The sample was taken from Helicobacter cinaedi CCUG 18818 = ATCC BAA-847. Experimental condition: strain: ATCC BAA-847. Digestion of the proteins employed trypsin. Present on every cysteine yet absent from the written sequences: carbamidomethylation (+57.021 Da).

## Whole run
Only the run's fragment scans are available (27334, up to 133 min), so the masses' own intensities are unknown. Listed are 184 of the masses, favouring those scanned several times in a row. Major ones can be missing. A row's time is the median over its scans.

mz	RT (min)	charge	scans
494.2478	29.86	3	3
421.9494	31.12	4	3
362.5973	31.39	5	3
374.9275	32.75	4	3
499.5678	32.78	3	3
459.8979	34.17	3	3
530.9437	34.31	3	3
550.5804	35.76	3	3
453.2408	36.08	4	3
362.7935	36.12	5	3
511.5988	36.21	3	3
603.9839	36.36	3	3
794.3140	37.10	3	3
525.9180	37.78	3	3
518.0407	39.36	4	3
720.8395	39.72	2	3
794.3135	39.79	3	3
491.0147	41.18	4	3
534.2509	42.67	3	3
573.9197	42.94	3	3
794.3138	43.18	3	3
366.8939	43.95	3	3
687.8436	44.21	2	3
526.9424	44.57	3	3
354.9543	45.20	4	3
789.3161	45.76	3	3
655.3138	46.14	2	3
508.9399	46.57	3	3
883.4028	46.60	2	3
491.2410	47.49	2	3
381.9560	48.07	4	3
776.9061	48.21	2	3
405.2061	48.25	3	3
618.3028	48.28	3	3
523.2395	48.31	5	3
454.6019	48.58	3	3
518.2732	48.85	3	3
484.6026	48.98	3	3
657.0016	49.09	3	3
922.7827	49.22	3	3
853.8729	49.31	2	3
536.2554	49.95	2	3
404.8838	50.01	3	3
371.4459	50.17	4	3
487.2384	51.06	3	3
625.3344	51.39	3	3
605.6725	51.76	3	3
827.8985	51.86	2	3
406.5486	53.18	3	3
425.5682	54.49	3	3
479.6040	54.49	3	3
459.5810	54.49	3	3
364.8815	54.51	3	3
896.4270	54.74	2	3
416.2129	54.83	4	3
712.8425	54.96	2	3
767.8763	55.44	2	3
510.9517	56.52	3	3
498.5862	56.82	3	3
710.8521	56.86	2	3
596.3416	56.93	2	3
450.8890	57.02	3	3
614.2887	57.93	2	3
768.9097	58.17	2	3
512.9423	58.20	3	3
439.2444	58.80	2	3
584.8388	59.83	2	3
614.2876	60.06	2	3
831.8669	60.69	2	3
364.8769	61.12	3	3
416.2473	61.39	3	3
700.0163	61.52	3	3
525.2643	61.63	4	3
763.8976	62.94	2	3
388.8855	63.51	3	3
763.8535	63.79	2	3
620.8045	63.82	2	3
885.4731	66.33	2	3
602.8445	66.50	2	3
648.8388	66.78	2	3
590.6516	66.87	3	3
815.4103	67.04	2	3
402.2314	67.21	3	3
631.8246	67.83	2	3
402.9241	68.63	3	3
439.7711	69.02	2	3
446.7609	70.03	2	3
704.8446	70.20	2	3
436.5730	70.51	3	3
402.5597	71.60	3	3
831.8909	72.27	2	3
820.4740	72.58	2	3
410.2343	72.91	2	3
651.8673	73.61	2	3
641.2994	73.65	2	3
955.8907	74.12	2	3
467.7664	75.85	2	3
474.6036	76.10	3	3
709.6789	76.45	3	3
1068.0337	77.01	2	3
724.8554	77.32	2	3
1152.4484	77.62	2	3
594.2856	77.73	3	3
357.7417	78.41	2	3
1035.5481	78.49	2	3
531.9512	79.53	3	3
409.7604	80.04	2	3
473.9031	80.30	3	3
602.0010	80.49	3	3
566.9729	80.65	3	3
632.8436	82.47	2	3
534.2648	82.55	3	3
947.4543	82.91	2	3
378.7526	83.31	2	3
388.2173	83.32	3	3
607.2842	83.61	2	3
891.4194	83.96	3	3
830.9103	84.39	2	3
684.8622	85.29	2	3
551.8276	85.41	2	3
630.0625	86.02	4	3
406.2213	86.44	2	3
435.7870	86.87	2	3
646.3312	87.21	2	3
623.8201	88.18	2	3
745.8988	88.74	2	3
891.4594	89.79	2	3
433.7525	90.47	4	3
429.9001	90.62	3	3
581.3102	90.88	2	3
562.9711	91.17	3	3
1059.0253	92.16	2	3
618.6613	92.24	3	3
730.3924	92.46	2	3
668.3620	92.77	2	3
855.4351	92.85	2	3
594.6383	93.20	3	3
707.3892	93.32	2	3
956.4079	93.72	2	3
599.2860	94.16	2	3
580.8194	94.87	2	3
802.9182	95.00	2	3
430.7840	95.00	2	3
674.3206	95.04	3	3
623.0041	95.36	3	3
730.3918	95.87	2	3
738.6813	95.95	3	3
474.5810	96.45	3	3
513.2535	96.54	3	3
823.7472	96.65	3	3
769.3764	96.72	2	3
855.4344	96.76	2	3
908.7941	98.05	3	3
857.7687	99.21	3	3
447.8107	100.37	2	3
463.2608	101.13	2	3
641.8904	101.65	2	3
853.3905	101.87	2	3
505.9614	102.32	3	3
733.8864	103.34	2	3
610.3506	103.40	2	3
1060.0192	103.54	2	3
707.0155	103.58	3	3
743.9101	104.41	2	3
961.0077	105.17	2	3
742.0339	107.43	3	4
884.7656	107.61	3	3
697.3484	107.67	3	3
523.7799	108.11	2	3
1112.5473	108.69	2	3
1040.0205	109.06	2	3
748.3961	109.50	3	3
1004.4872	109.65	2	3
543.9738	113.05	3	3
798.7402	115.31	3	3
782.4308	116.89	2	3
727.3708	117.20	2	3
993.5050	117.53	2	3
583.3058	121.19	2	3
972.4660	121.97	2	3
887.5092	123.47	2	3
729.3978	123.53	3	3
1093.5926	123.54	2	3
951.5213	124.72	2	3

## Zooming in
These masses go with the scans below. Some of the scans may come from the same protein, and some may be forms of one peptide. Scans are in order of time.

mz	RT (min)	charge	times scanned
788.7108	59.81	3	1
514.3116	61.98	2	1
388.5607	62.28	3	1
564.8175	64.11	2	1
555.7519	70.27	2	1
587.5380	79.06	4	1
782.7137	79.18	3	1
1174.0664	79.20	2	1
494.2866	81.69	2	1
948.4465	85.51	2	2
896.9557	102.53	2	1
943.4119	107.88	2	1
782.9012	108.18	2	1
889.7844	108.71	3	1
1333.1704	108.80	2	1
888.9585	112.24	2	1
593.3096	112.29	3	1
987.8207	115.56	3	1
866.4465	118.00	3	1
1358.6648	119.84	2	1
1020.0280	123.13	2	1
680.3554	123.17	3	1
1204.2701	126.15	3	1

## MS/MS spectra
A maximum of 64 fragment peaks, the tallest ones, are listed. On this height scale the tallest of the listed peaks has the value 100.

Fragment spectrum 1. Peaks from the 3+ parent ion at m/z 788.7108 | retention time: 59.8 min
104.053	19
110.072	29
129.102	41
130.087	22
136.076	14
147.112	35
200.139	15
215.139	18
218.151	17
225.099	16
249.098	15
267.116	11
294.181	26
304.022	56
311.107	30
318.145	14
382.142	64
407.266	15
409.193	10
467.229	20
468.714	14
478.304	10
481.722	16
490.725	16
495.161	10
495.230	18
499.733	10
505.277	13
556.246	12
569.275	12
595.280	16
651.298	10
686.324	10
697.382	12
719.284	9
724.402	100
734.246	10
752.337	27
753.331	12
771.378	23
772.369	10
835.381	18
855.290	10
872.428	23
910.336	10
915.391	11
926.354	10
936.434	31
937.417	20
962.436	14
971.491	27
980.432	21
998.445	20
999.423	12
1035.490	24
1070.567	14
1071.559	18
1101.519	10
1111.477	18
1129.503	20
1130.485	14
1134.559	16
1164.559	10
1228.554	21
Peak annotations:
- y1, 147.112
- y2, 218.151
- y5, 569.275
- y7, 835.381
- y8, 936.434
- y8^2, 468.714
- y9, 1035.490
- y10, 1134.559
- b4, 467.229
- b5, 595.280
- b9, 998.445
- b9^2, 499.733
- b10, 1129.503
- b11, 1228.554
- y1-H2O, 129.102
- y1-NH3, 130.087
- y2-H2O, 200.139
- y5-CH4SO, 505.277
- y7-CH4SO, 771.378
- y7-H2O^2, 409.193
- y8-CH4SO, 872.428
- y9-CH4SO, 971.491
- y10-CH4SO, 1070.567
- b9-H2O, 980.432
- b9-H2O^2, 490.725
- b10-H2O, 1111.477
- b10-H2O^2, 556.246
- b17-NH3^2, 962.436
- a2, 215.139
- M immonium, 104.053
- H immonium, 110.072
Candidate peptides:
* EISHQSNTTMVVVTHEM(ox)GFAK as its M+2 isotope	near certain, 99%

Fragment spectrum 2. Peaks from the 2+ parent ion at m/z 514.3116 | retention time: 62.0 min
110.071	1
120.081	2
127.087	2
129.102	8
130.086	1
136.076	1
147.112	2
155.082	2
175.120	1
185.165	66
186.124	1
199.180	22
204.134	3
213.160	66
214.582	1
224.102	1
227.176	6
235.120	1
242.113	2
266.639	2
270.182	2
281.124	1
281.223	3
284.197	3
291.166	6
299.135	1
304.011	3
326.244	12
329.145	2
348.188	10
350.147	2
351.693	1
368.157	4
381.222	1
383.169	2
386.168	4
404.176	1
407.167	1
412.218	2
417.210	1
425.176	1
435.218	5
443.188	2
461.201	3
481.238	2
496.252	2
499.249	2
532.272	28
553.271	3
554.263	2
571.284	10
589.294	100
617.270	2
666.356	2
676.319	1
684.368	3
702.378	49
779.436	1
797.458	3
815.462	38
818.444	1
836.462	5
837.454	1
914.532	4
Peak annotations:
- y1, 147.112
- y2, 204.134
- y3, 291.166
- y4, 348.188
- y5, 435.218
- y6, 532.272
- y6^2, 266.639
- y7, 589.294
- y8, 702.378
- y8^2, 351.693
- y9, 815.462
- y10, 914.532
- b2, 213.160
- b3, 326.244
- y1-H2O, 129.102
- y1-NH3, 130.086
- y2-H2O, 186.124
- y5-H2O, 417.210
- y7-H2O, 571.284
- y8-H2O, 684.368
- y9-H2O, 797.458
- a2, 185.165
- int(GP-CO), 127.087
- int(GP), 155.082
- int(II-CO), 199.180
- int(GPS-H2O), 224.102
- int(II), 227.176
- int(GPS), 242.113
- int(IIG), 284.197
- int(GPSG), 299.135
- int(PSGS), 329.145
- int(PSGSG), 386.168
Candidate peptides:
* LVIIGPSGSGK	near certain, 99%

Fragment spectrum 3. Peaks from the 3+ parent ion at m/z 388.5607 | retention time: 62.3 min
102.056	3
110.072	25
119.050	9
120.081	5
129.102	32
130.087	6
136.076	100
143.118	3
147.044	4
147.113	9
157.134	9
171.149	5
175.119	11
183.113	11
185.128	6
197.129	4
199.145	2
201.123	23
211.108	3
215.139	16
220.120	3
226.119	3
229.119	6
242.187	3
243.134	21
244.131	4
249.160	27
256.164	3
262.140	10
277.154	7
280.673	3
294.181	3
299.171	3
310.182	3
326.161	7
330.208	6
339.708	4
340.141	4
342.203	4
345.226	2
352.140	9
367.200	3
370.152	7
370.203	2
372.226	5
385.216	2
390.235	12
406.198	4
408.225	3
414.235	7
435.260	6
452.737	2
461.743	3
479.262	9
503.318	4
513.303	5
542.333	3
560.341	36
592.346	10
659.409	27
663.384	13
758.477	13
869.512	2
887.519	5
Peak annotations:
- y1, 147.113
- y2, 262.140
- y3, 390.235
- y4, 503.318
- y5, 560.341
- y5^2, 280.673
- y6, 659.409
- y6^2, 330.208
- y7, 758.477
- y8, 887.519
- b2, 277.154
- b3, 406.198
- y1-H2O, 129.102
- y1-NH3, 130.087
- y2-H2O, 244.131
- y3-H2O, 372.226
- y5-H2O, 542.333
- y8-H2O, 869.512
- y8-H2O^2, 435.260
- a2, 249.160
- int(VV-CO), 171.149
- int(VV), 199.145
- int(EV-CO), 201.123
- int(EV-H2O), 211.108
- int(LE-CO), 215.139
- int(EV), 229.119
- int(LK), 242.187
- int(LE), 243.134
- int(VVG), 256.164
- int(LEV), 342.203
- int(GLKD), 414.235
- E immonium, 102.056
- Y immonium, 136.076
Candidate peptides:
* YLEVVGLKDK	near certain, 99%

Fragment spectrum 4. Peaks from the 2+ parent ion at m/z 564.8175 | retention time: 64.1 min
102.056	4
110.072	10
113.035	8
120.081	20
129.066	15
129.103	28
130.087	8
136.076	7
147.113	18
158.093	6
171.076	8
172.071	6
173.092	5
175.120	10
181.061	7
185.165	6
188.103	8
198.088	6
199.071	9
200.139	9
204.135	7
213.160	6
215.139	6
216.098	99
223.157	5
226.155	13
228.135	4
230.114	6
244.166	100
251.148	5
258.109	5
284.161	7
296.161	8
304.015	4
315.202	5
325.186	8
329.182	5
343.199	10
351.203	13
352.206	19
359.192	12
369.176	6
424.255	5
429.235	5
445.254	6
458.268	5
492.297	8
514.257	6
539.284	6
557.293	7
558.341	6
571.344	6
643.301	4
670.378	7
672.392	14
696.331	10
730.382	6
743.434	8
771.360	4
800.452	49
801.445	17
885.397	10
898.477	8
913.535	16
Peak annotations:
- y1, 147.113
- y2, 244.166
- y3, 359.192
- y5, 571.344
- y6, 672.392
- y7, 743.434
- y8, 800.452
- y9, 913.535
- b2, 216.098
- b3, 329.182
- y1-H2O, 129.103
- y1-NH3, 130.087
- y2-H2O, 226.155
- b2-H2O, 198.088
- b2-NH3, 199.071
- b4-NH3, 369.176
- a2, 188.103
- int(GA), 129.066
- int(AT), 173.092
- int(LV-CO), 185.165
- int(NI-CO), 200.139
- int(LV), 213.160
- int(TL), 215.139
- int(NI), 228.135
- int(GAT), 230.114
- int(IGAT), 343.199
- int(TLVD), 429.235
Candidate peptides:
* TNIGATLVDPK	near certain, 99%

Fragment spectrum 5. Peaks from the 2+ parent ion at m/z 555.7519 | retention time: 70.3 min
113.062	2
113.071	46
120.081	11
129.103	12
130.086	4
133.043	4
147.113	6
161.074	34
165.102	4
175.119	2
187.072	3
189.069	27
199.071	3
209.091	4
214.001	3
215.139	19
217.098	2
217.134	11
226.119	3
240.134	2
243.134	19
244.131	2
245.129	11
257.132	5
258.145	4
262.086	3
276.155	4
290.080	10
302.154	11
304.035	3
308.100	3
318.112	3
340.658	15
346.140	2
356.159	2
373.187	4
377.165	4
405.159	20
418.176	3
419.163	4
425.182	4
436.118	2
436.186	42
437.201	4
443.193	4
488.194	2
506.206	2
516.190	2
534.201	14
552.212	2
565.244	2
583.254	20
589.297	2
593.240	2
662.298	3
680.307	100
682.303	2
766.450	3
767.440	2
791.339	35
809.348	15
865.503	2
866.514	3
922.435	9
Peak annotations:
- y1, 147.113
- y2, 276.155
- y3, 436.186
- y4, 583.254
- y5, 680.307
- y5^2, 340.658
- y6, 809.348
- y7, 922.435
- b2, 189.069
- b3, 302.154
- y1-H2O, 129.103
- y1-NH3, 130.086
- y2-H2O, 258.145
- y3-H2O, 418.176
- y3-NH3, 419.163
- y4-H2O, 565.244
- y5-H2O, 662.298
- y6-H2O, 791.339
- a2, 161.074
- int(IE-CO), 215.139
- int(PF-CO), 217.134
- int(IE), 243.134
- int(PF), 245.129
- int(CE-CO), 262.086
- int(CE), 290.080
- int(PFC), 405.159
- int(EPFC), 534.201
- F immonium, 120.081
- C(cam) immonium, 133.043
Candidate peptides:
* GMIEPFCEK	near certain, 99%

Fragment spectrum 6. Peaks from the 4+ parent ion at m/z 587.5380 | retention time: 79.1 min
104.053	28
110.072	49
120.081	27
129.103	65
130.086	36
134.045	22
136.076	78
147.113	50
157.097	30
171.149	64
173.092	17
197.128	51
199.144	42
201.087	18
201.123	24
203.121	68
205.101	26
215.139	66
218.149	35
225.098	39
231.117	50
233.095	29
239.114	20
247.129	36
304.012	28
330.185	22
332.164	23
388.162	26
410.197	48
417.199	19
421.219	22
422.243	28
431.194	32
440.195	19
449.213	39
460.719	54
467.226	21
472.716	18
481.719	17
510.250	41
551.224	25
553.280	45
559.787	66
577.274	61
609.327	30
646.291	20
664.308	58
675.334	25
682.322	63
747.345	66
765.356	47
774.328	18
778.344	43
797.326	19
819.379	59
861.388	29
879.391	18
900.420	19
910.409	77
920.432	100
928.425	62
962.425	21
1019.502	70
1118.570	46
Peak annotations:
- y1, 147.113
- y2, 218.149
- y4, 422.243
- y5, 553.280
- y7, 819.379
- y7^2, 410.197
- y8, 920.432
- y8^2, 460.719
- y9, 1019.502
- y9^2, 510.250
- y10, 1118.570
- y10^2, 559.787
- y11^2, 609.327
- b4, 467.226
- b6, 682.322
- b8^2, 449.213
- b12^2, 664.308
- y1-H2O, 129.103
- y1-NH3, 130.086
- y2-NH3, 201.123
- b5-H2O, 577.274
- b7-H2O, 778.344
- b8-H2O, 879.391
- b8-H2O^2, 440.195
- a2, 215.139
- int(VV-CO), 171.149
- int(VV), 199.144
- int(MV-CO), 203.121
- int(TM-CO), 205.101
- int(SH), 225.098
- int(MV), 231.117
- int(TM), 233.095
- int(TH), 239.114
- int(MVV), 330.185
- int(TMV), 332.164
- M immonium, 104.053
- H immonium, 110.072
- F immonium, 120.081
Candidate peptides:
* EISHQSNTTMVVVTHEMGFAK as its M+1 isotope	near certain, 99%

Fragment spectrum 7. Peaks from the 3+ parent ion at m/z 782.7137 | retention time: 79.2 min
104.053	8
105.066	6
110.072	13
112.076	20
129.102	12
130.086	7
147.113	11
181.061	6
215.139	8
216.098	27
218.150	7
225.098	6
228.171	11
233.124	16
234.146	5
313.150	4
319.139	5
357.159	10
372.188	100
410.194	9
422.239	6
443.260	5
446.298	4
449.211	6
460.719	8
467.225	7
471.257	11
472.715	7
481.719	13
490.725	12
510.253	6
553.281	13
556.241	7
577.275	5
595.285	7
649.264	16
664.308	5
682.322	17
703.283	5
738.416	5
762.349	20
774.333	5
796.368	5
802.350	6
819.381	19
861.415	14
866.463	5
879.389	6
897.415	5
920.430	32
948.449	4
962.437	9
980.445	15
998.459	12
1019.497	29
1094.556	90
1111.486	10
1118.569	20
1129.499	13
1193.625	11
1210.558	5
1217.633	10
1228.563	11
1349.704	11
Peak annotations:
- y1, 147.113
- y2, 218.150
- y4, 422.239
- y5, 553.281
- y7, 819.381
- y7^2, 410.194
- y8, 920.430
- y8^2, 460.719
- y9, 1019.497
- y9^2, 510.253
- y10, 1118.569
- y11, 1217.633
- b4, 467.225
- b5, 595.285
- b6, 682.322
- b7, 796.368
- b8, 897.415
- b8^2, 449.211
- b9, 998.459
- b10, 1129.499
- b11, 1228.563
- y1-H2O, 129.102
- y1-NH3, 130.086
- y7-NH3, 802.350
- b5-H2O, 577.275
- b8-H2O, 879.389
- b9-H2O, 980.445
- b9-H2O^2, 490.725
- b10-H2O, 1111.486
- b10-H2O^2, 556.241
- b11-H2O, 1210.558
- a2, 215.139
- int(QS), 216.098
- int(SH), 225.098
- M immonium, 104.053
- H immonium, 110.072
Candidate peptides:
* EISHQSNTTMVVVTHEMGFAK	near certain, 99%

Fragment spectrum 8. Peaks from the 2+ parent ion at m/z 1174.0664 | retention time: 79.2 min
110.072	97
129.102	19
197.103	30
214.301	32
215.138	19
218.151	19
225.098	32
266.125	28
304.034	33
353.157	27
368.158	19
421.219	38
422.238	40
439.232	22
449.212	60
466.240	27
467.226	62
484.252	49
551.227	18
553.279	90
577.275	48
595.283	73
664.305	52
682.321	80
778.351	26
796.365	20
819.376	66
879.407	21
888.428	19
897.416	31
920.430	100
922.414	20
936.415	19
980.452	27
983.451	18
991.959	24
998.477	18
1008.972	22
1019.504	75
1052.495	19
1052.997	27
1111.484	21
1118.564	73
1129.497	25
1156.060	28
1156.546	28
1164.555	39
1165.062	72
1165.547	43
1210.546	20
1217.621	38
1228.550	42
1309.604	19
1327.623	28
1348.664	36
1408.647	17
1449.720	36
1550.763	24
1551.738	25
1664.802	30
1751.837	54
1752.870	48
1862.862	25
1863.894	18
Peak annotations:
- y2, 218.151
- y4, 422.238
- y5, 553.279
- y7, 819.376
- y8, 920.430
- y9, 1019.504
- y10, 1118.564
- y11, 1217.621
- y12, 1348.664
- y13, 1449.720
- y14, 1550.763
- y16, 1751.837
- y18^2, 1008.972
- y19^2, 1052.495
- b4, 467.226
- b5, 595.283
- b6, 682.321
- b7, 796.365
- b8, 897.416
- b10, 1129.497
- b11, 1228.550
- b12, 1327.623
- b15, 1664.802
- y1-H2O, 129.102
- y17-NH3, 1862.862
- b4-H2O, 449.212
- b5-H2O, 577.275
- b6-H2O, 664.305
- b7-H2O, 778.351
- b8-H2O, 879.407
- b9-H2O, 980.452
- b10-H2O, 1111.484
- b11-H2O, 1210.546
- b12-H2O, 1309.604
- b16-H2O^2, 888.428
- a2, 215.138
- a4, 439.232
- precursor-H2O^2, 1164.555
- precursor-NH3^2, 1165.062
- int(SH-CO), 197.103
- int(SH), 225.098
- int(HQ), 266.125
- int(SHQ), 353.157
- int(THE), 368.158
- int(ISHQ), 466.240
- H immonium, 110.072
- y19^2 isotope, 1052.997
Candidate peptides:
* EISHQSNTTMVVVTHEMGFAK as its M+1 isotope	near certain, 99%

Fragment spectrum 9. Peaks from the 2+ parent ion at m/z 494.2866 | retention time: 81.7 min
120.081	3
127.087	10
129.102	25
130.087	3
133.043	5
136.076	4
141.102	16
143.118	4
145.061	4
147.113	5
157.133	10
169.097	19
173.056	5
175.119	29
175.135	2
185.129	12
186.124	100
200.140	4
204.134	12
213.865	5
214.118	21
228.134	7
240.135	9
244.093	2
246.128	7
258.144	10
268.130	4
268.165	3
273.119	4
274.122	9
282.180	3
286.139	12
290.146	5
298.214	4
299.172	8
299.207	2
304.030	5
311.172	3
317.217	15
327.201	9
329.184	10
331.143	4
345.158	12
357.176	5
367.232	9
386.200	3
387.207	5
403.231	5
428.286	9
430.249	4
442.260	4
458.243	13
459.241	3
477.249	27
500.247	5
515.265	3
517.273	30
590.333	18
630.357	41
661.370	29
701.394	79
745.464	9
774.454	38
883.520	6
Peak annotations:
- y1, 147.113
- y2, 204.134
- y3, 317.217
- y4, 477.249
- y5, 590.333
- y6, 661.370
- y7, 774.454
- b2, 214.118
- b3, 327.201
- y1-H2O, 129.102
- y1-NH3, 130.087
- y4-H2O, 459.241
- a2, 186.124
- a3, 299.207
- int(LAI), 298.214
- int(CLG), 331.143
- int(AIC), 345.158
- int(ICL), 387.207
- int(LAIC), 458.243
- C(cam) immonium, 133.043
Candidate peptides:
* NVLAICLGK	near certain, 99%

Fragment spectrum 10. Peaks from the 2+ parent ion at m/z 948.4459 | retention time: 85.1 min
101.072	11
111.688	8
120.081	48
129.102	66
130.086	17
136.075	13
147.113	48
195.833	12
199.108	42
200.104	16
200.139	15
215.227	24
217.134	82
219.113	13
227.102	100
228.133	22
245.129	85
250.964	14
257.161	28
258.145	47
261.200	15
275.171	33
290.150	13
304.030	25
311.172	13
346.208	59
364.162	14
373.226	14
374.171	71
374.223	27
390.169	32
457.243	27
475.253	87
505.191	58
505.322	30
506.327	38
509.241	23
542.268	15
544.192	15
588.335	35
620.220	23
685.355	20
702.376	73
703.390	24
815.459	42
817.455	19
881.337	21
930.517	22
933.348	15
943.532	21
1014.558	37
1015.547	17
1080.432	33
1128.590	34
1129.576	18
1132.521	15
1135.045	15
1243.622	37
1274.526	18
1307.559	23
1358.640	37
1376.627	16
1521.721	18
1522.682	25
Peak annotations: no assignments
Candidate peptides: unknown

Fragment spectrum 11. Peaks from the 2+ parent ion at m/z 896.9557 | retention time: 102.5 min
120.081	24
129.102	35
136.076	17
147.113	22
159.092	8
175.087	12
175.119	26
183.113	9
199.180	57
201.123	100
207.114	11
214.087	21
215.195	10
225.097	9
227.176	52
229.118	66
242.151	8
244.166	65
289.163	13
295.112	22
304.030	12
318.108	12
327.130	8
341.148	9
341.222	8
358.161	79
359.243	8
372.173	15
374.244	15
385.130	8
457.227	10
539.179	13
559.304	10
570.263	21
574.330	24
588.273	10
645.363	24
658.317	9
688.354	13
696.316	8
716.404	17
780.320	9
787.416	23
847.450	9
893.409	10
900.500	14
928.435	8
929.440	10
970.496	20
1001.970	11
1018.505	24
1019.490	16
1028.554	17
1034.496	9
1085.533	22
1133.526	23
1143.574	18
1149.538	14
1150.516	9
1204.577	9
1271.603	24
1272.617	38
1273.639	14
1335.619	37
Peak annotations:
- y1, 147.113
- y2, 244.166
- y5, 559.304
- y6, 688.354
- y7, 787.416
- y8, 900.500
- y10, 1028.554
- y11, 1143.574
- y12, 1272.617
- b2, 227.176
- b3, 374.244
- b8, 893.409
- y1-H2O, 129.102
- a2, 199.180
- int(GAI), 242.151
- int(VEE), 358.161
- int(FM(ox)ED), 539.179
- F immonium, 120.081
Candidate peptides:
* IIFM(ox)EDGAIVEESVPK	near certain, 99%

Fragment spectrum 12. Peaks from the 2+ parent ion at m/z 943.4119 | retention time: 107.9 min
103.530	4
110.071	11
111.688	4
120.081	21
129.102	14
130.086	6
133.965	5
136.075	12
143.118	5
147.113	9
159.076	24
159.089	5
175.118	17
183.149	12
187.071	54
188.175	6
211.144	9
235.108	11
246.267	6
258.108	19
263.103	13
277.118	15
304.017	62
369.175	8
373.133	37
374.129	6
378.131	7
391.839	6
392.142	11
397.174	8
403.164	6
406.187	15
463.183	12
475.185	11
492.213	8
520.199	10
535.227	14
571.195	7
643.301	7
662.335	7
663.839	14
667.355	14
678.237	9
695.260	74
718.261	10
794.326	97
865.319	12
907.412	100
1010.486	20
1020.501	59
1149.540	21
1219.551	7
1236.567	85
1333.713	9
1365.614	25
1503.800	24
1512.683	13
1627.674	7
Peak annotations: no assignments
Candidate peptides: unknown

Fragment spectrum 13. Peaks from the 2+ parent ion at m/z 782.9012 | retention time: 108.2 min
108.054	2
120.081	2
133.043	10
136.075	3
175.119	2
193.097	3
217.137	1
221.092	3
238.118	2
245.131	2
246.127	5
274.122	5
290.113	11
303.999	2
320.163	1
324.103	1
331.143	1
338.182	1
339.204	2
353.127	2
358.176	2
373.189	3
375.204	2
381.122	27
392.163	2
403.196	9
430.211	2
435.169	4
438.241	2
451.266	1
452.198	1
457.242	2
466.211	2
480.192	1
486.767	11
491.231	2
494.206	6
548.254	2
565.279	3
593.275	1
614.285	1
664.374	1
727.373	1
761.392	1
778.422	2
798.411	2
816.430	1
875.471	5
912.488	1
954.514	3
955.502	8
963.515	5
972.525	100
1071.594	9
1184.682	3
Peak annotations:
- y1, 175.119
- y6, 664.374
- y7, 778.422
- y8, 875.471
- y8^2, 438.241
- y9, 972.525
- y9^2, 486.767
- y10, 1071.594
- y11, 1184.682
- b2, 221.092
- b3, 381.122
- b4, 494.206
- b5, 593.275
- y7-NH3, 761.392
- y9-H2O, 954.514
- y9-NH3, 955.502
- a2, 193.097
- a3, 353.127
- a4, 466.211
- a5, 565.279
- int(CL-CO), 246.127
- int(CL), 274.122
- int(YC), 324.103
- int(CLV), 373.189
- F immonium, 120.081
- C(cam) immonium, 133.043
- Y immonium, 136.075
Candidate peptides:
* GYCLVPPNSFALAR	near certain, 99%

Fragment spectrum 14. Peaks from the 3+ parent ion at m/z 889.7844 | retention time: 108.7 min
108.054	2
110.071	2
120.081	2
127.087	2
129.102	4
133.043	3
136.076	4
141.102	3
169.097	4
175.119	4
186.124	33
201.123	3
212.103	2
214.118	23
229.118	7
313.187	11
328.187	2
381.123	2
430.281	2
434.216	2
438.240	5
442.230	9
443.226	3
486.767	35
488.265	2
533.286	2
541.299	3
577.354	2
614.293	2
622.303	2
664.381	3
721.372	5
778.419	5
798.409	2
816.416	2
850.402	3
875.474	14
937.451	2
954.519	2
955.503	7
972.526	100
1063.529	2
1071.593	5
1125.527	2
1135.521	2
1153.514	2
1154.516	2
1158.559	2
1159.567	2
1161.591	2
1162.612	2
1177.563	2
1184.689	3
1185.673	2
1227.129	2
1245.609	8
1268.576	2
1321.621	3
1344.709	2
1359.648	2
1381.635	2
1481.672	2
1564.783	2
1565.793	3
Peak annotations:
- y1, 175.119
- y4, 430.281
- y6, 664.381
- y7, 778.419
- y8, 875.474
- y8^2, 438.240
- y9, 972.526
- y9^2, 486.767
- y10, 1071.593
- y11, 1184.689
- y12, 1344.709
- y14, 1564.783
- b2, 214.118
- b3, 313.187
- b4, 442.230
- b5, 541.299
- b11, 1158.559
- b12, 1321.621
- y9-H2O, 954.519
- y9-NH3, 955.503
- a2, 186.124
- int(VE-CO), 201.123
- int(PN), 212.103
- int(VE), 229.118
- int(VVE), 328.187
- int(GYC), 381.123
- int(PPNSFA), 614.293
- F immonium, 120.081
- C(cam) immonium, 133.043
- Y immonium, 136.076
- b11 isotope, 1159.567
- y14 isotope, 1565.793
Candidate peptides:
* NVVEVDTSEKGYCLVPPNSFALAR as its M+2 isotope	near certain, 99%

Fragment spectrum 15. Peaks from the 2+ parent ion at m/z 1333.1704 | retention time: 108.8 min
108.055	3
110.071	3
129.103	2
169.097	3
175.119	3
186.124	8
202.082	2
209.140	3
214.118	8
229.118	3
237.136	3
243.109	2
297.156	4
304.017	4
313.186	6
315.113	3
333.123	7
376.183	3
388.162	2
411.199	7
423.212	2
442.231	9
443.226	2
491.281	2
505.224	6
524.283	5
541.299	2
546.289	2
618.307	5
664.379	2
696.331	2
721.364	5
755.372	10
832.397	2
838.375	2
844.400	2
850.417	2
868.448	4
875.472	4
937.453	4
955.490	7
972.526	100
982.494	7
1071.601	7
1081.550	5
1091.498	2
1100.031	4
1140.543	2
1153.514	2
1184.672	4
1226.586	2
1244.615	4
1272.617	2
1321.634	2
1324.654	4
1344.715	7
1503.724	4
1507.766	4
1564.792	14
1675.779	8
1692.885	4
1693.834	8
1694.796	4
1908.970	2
Against scan 13, the neutral mass is about 1100.54 Da heavier. The peaks in common include scan 13's y1, y6, y8, y9, y10 and y11. Shifted by that mass: scan 13's b2 to 1321.634 (b12 here), b5 to 1693.834 (b15 here).
Peak annotations:
- y1, 175.119
- y6, 664.379
- y8, 875.472
- y9, 972.526
- y10, 1071.601
- y11, 1184.672
- y12, 1344.715
- y13, 1507.766
- y14, 1564.792
- y15, 1692.885
- y17, 1908.970
- b2, 214.118
- b3, 313.186
- b4, 442.231
- b5, 541.299
- b8, 844.400
- b12, 1321.634
- b15, 1693.834
- y9-NH3, 955.490
- b11-H2O, 1140.543
- b15-H2O, 1675.779
- a2, 186.124
- precursor-NH3^2, 1324.654
- int(NS), 202.082
- int(VE), 229.118
Candidate peptides:
* NVVEVDTSEKGYCLVPPNSFALAR	near certain, 99%

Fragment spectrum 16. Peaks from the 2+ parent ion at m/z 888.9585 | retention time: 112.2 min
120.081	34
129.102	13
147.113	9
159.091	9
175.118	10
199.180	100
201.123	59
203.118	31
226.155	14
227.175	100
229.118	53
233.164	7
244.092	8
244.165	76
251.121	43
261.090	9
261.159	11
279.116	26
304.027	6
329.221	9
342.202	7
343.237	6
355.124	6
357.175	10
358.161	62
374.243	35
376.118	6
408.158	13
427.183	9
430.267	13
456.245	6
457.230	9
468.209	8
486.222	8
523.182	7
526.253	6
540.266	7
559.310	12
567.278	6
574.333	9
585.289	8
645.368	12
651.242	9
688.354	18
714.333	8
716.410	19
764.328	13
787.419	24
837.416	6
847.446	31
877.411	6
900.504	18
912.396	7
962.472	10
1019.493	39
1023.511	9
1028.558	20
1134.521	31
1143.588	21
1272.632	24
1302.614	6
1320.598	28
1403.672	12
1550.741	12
Against scan 11, the neutral mass is about 15.99 Da lighter. Recurring here: scan 11's y2, y5, y6, y7, y8, y10, y11 and y12. Moved by the same mass: scan 11's b8 to 877.411.
Peak annotations:
- y1, 147.113
- y2, 244.165
- y3, 343.237
- y4, 430.267
- y5, 559.310
- y6, 688.354
- y7, 787.419
- y8, 900.504
- y10, 1028.558
- y11, 1143.588
- y12, 1272.632
- y13, 1403.672
- y14, 1550.741
- b2, 227.175
- b3, 374.243
- b8, 877.411
- y1-H2O, 129.102
- y2-H2O, 226.155
- a2, 199.180
- int(VE-CO), 201.123
- int(VE), 229.118
- int(IF-CO), 233.164
- int(DGA), 244.092
- int(FM-CO), 251.121
- int(ME), 261.090
- int(IF), 261.159
- int(FM), 279.116
- int(IVE), 342.202
- int(DGAI), 357.175
- int(VEE), 358.161
- int(MED), 376.118
- int(FME), 408.158
- int(FMED), 523.182
- F immonium, 120.081
Candidate peptides:
* IIFMEDGAIVEESVPK	near certain, 99%

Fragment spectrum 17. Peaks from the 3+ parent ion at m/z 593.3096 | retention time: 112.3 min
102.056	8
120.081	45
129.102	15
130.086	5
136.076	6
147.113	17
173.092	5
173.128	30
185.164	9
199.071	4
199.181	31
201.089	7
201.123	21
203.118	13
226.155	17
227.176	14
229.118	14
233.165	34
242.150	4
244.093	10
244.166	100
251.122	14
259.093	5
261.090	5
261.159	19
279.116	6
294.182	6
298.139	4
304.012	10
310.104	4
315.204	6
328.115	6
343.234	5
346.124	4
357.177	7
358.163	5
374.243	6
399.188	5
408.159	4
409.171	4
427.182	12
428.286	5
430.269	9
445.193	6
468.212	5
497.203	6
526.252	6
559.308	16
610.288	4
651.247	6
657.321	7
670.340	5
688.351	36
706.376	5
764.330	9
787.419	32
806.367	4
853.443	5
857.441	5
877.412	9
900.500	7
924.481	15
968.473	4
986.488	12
Peak annotations:
- y1, 147.113
- y2, 244.166
- y3, 343.234
- y4, 430.269
- y5, 559.308
- y6, 688.351
- y7, 787.419
- y8, 900.500
- b2, 227.176
- b3, 374.243
- b7, 806.367
- b8, 877.412
- y1-H2O, 129.102
- y1-NH3, 130.086
- y2-H2O, 226.155
- y6-H2O, 670.340
- a2, 199.181
- int(VE-CO), 201.123
- int(VE), 229.118
- int(IF-CO), 233.165
- int(GAI), 242.150
- int(DGA), 244.093
- int(FM-CO), 251.122
- int(EE), 259.093
- int(ME), 261.090
- int(IF), 261.159
- int(FM), 279.116
- int(EES-H2O), 328.115
- int(EES), 346.124
- int(DGAI), 357.177
- int(VEE), 358.163
- int(FME), 408.159
- int(VEES), 445.193
- E immonium, 102.056
- F immonium, 120.081
Candidate peptides:
* IIFMEDGAIVEESVPK as its M+1 isotope	near certain, 99%

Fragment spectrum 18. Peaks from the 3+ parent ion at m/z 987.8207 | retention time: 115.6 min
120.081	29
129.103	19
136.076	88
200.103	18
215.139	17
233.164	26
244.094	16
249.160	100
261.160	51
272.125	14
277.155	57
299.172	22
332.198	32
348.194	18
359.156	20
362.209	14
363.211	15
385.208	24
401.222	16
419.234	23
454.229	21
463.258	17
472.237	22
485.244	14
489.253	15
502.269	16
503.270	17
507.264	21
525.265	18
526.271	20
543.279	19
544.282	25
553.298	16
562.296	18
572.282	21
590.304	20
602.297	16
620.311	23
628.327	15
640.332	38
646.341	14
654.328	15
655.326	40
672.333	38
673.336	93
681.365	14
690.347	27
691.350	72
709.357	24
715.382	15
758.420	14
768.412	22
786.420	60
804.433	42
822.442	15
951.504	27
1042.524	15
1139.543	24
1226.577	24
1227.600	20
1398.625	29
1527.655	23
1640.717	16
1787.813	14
Peak annotations:
- y4, 553.298
- y5, 640.332
- y9, 1139.543
- y10, 1226.577
- y12, 1398.625
- y13, 1527.655
- y15, 1787.813
- b2, 277.155
- b3, 348.194
- y1-H2O, 129.103
- b10-NH3, 1042.524
- a2, 249.160
- int(AQV), 299.172
- F immonium, 120.081
- Y immonium, 136.076
Candidate peptides:
* IYANEGIAQVLFLEGDSPCEISYKDK as its M+2 isotope	very likely, 90%

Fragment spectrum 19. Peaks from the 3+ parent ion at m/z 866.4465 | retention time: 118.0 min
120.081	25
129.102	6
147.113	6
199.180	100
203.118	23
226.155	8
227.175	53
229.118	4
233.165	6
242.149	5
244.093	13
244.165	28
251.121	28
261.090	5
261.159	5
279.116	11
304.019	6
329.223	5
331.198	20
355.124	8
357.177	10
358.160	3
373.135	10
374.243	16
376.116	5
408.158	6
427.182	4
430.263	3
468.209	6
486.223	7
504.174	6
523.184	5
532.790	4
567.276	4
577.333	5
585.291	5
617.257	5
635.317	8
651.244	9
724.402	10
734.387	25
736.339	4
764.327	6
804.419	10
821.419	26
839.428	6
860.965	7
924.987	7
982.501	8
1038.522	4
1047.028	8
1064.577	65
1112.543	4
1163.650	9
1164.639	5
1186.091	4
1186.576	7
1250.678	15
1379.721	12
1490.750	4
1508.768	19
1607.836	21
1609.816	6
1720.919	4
Compared with scan 16, the neutral mass is about 820.42 Da heavier. Shared peaks include that scan's b2, b3, y1 and y2. Shifted by that mass: scan 16's y3 to 1163.650 (y10 here), y4 to 1250.678 (y11 here), y5 to 1379.721 (y12 here), y6 to 1508.768 (y13 here), y7 to 1607.836 (y14 here).
Peak annotations:
- y1, 147.113
- y2, 244.165
- y3, 331.198
- y4, 430.263
- y5, 577.333
- y6, 724.402
- y7, 839.428
- y9, 1064.577
- y9^2, 532.790
- y10, 1163.650
- y11, 1250.678
- y12, 1379.721
- y13, 1508.768
- y14, 1607.836
- y14^2, 804.419
- y15, 1720.919
- y15^2, 860.965
- y17^2, 924.987
- y18^2, 982.501
- y19^2, 1047.028
- y20^2, 1112.543
- b2, 227.175
- b3, 374.243
- y1-H2O, 129.102
- y2-H2O, 226.155
- y7-H2O, 821.419
- y13-H2O, 1490.750
- y19-NH3^2, 1038.522
- a2, 199.180
- int(VE), 229.118
- int(IF-CO), 233.165
- int(GAI), 242.149
- int(DGA), 244.093
- int(FM-CO), 251.121
- int(ME), 261.090
- int(IF), 261.159
- int(FM), 279.116
- int(DGAI), 357.177
- int(VEE), 358.160
- int(EDGA), 373.135
- int(MED), 376.116
- int(FME), 408.158
- int(FMED), 523.184
- int(PKDFF), 635.317
- int(PKDFFV), 734.387
- F immonium, 120.081
Candidate peptides:
* IIFMEDGAIVEESVPKDFFVSPK	near certain, 99%

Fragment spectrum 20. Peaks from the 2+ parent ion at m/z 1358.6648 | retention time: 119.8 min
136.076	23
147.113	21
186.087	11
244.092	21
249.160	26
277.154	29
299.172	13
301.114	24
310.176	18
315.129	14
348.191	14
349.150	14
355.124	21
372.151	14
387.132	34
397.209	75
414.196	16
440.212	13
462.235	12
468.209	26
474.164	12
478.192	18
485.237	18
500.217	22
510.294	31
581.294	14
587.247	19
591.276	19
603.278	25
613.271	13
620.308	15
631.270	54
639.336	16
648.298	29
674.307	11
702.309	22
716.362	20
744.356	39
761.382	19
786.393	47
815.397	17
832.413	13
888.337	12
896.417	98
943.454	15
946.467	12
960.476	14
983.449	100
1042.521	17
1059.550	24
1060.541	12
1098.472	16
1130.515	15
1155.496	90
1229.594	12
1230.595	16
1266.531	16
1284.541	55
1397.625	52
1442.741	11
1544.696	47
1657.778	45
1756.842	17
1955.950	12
Peak annotations:
- y1, 147.113
- y2, 310.176
- y3, 397.209
- y4, 510.294
- y5, 639.336
- y7, 896.417
- y8, 983.449
- y9, 1098.472
- y10, 1155.496
- y11, 1284.541
- y12, 1397.625
- y13, 1544.696
- y14, 1657.778
- y15, 1756.842
- y17, 1955.950
- b2, 277.154
- b3, 348.191
- b4, 462.235
- b5, 591.276
- b6, 648.298
- b7, 761.382
- b8, 832.413
- b9, 960.476
- b10, 1059.550
- y11-H2O, 1266.531
- b6-NH3, 631.270
- b7-NH3, 744.356
- b8-NH3, 815.397
- b9-NH3, 943.454
- b10-NH3, 1042.521
- a2, 249.160
- a6, 620.308
- int(AN), 186.087
- int(NE), 244.092
- int(AQV), 299.172
- int(NEG), 301.114
- int(ANE), 315.129
- int(YAN), 349.150
- int(ANEG), 372.151
- int(PCE), 387.132
- int(NEGI), 414.196
- int(SPCE), 474.164
- int(YANE), 478.192
- int(PCEI), 500.217
- int(PCEIS), 587.247
- Y immonium, 136.076
Candidate peptides:
* IYANEGIAQVLFLEGDSPCEISYK	near certain, 99%

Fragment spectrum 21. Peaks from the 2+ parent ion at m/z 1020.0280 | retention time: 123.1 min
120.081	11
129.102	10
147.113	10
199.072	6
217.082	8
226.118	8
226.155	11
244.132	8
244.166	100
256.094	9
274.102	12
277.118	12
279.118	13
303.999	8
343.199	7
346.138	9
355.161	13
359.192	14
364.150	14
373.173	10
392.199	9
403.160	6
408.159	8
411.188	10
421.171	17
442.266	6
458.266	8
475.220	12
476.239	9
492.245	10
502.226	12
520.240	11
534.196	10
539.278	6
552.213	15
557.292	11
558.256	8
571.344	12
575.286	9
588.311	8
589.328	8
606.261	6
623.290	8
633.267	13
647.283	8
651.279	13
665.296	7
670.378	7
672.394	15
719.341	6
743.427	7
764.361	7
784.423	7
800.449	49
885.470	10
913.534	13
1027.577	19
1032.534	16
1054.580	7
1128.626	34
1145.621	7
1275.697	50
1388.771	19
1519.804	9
Against scan 4, this peptide measures about 910.42 Da heavier. Recurring here: scan 4's y1, y2, y3, y5, y6, y7, y8 and y9.
Peak annotations:
- y1, 147.113
- y2, 244.166
- y3, 359.192
- y4, 458.266
- y5, 571.344
- y6, 672.394
- y7, 743.427
- y8, 800.449
- y9, 913.534
- y10, 1027.577
- y11, 1128.626
- y12, 1275.697
- y13, 1388.771
- y14, 1519.804
- b3, 244.132
- b4, 373.173
- b5, 520.240
- b6, 651.279
- b7, 764.361
- y2-H2O, 226.155
- b3-H2O, 226.118
- b4-H2O, 355.161
- b5-H2O, 502.226
- b6-H2O, 633.267
- a2, 129.102
- a5, 492.245
- int(SE-H2O), 199.072
- int(SE), 217.082
- int(GSE-H2O), 256.094
- int(GSE), 274.102
- int(EF), 277.118
- int(FM), 279.118
- int(IGAT), 343.199
- int(SEF-H2O), 346.138
- int(SEF), 364.150
- int(FMI), 392.199
- int(EFM), 408.159
- int(GSEF), 421.171
- F immonium, 120.081
Candidate peptides:
* VGSEFMIFTNIGATLVDPK	near certain, 99%

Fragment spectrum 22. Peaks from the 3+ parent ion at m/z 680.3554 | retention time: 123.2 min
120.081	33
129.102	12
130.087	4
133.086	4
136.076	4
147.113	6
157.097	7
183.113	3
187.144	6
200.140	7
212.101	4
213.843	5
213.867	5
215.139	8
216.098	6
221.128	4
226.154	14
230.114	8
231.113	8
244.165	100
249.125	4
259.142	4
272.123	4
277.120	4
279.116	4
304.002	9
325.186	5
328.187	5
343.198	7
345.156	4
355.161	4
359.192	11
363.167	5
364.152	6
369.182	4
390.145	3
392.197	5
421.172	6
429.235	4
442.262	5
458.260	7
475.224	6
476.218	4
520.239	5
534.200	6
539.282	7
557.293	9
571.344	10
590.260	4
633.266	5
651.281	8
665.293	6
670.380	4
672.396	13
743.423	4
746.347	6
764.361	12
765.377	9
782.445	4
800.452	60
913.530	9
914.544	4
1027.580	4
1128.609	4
Same neutral mass as scan 21, in a different charge state and at about the same time. Shared peaks include that scan's y3, y4, y5, y6, y7, y8, y9 and y10.
Peak annotations:
- y1, 147.113
- y2, 244.165
- y3, 359.192
- y4, 458.260
- y5, 571.344
- y6, 672.396
- y7, 743.423
- y8, 800.452
- y9, 913.530
- y10, 1027.580
- b2, 157.097
- b5, 520.239
- b6, 651.281
- b7, 764.361
- y1-NH3, 130.087
- y2-H2O, 226.154
- y6-NH3^2, 328.187
- y8-H2O, 782.445
- b4-H2O, 355.161
- b6-H2O, 633.266
- b7-H2O, 746.347
- a2, 129.102
- int(TL-CO), 187.144
- int(GAT-H2O), 212.101
- int(TL), 215.139
- int(TN), 216.098
- int(FT-CO), 221.128
- int(GAT), 230.114
- int(FT-H2O), 231.113
- int(FT), 249.125
- int(EF), 277.120
- int(FM), 279.116
- int(IGAT), 343.198
- int(FTN-H2O), 345.156
- int(FTN), 363.167
- int(SEF), 364.152
- int(FMI), 392.197
- int(GSEF), 421.172
- int(TLVD), 429.235
- F immonium, 120.081
Candidate peptides:
* VGSEFMIFTNIGATLVDPK	near certain, 99%

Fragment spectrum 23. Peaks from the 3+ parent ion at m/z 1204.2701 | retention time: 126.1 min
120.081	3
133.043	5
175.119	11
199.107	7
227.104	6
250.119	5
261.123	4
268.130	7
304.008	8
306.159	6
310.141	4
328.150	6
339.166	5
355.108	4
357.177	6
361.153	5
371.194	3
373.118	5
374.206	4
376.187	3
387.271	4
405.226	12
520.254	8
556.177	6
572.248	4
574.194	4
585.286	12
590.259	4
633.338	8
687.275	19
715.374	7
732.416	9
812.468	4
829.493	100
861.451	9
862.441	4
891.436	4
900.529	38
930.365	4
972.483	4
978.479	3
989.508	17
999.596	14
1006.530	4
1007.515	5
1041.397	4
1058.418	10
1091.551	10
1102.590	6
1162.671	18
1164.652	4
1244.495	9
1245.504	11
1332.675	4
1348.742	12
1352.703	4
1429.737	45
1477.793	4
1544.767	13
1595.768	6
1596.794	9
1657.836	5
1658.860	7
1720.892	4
Peak annotations:
- y1, 175.119
- y2, 306.159
- y3, 405.226
- y4, 520.254
- y5, 633.338
- y6, 732.416
- y7, 861.451
- y8, 989.508
- y9, 1102.590
- y11, 1332.675
- y12, 1429.737
- y12^2, 715.374
- y13, 1544.767
- y14, 1657.836
- y18^2, 1007.515
- b3, 361.153
- b5, 590.259
- b8, 978.479
- b9, 1091.551
- b13, 1595.768
- y8-NH3, 972.483
- b5-H2O, 572.248
- int(EPT-H2O), 310.141
- int(EPT), 328.150
- int(QEV-H2O), 339.166
- int(QEV), 357.177
- int(IQE), 371.194
- int(PYI), 374.206
- int(LFD), 376.187
- int(PTSALD), 585.286
- F immonium, 120.081
- C(cam) immonium, 133.043
Candidate peptides:
* SLCTQKPYILFDEPTSALDPETIQEVLDVMR as its M+2 isotope	near certain, 99%

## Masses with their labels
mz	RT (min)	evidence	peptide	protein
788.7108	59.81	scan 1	EISHQSNTTMVVVTHEM(ox)GFAK as its M+2 isotope	glnQ
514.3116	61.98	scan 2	LVIIGPSGSGK	glnQ
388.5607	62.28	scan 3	YLEVVGLKDK	glnQ
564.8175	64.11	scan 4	TNIGATLVDPK	dcd
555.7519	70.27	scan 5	GMIEPFCEK	dcd
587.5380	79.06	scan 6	EISHQSNTTMVVVTHEMGFAK as its M+1 isotope	glnQ
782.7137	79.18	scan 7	EISHQSNTTMVVVTHEMGFAK	glnQ
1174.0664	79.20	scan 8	EISHQSNTTMVVVTHEMGFAK as its M+1 isotope	glnQ
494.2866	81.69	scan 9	NVLAICLGK	dcd
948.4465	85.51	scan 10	no label	-
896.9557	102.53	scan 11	IIFM(ox)EDGAIVEESVPK	glnQ
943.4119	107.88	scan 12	no label	-
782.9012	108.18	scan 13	GYCLVPPNSFALAR	dcd
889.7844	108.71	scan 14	NVVEVDTSEKGYCLVPPNSFALAR as its M+2 isotope	dcd
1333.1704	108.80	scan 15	NVVEVDTSEKGYCLVPPNSFALAR	dcd
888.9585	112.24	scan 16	IIFMEDGAIVEESVPK	glnQ
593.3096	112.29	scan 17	IIFMEDGAIVEESVPK as its M+1 isotope	glnQ
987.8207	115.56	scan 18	IYANEGIAQVLFLEGDSPCEISYKDK as its M+2 isotope	dcd
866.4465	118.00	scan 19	IIFMEDGAIVEESVPKDFFVSPK	glnQ
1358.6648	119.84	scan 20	IYANEGIAQVLFLEGDSPCEISYK	dcd
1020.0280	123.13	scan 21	VGSEFMIFTNIGATLVDPK	dcd
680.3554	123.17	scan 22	VGSEFMIFTNIGATLVDPK	dcd
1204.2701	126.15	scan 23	SLCTQKPYILFDEPTSALDPETIQEVLDVMR as its M+2 isotope	glnQ

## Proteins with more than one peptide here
- Scans 1, 2, 3, 6, 7, 8, 11, 16, 17, 19 and 23: 6 peptides of Probable ABC transporter ATP-binding protein PEB1C (glnQ, A0AAI8QGY6). These scans cover residues 30-40, 119-128, 149-200 and 206-228 of its 242 residues.
- Scans 4, 5, 9, 13, 14, 15, 18, 20, 21 and 22: 8 peptides of dCTP deaminase (dcd, A0AAI8QHP1). These scans cover residues 16-24, 44-62, 68-91, 101-109 and 146-171 of its 188 residues.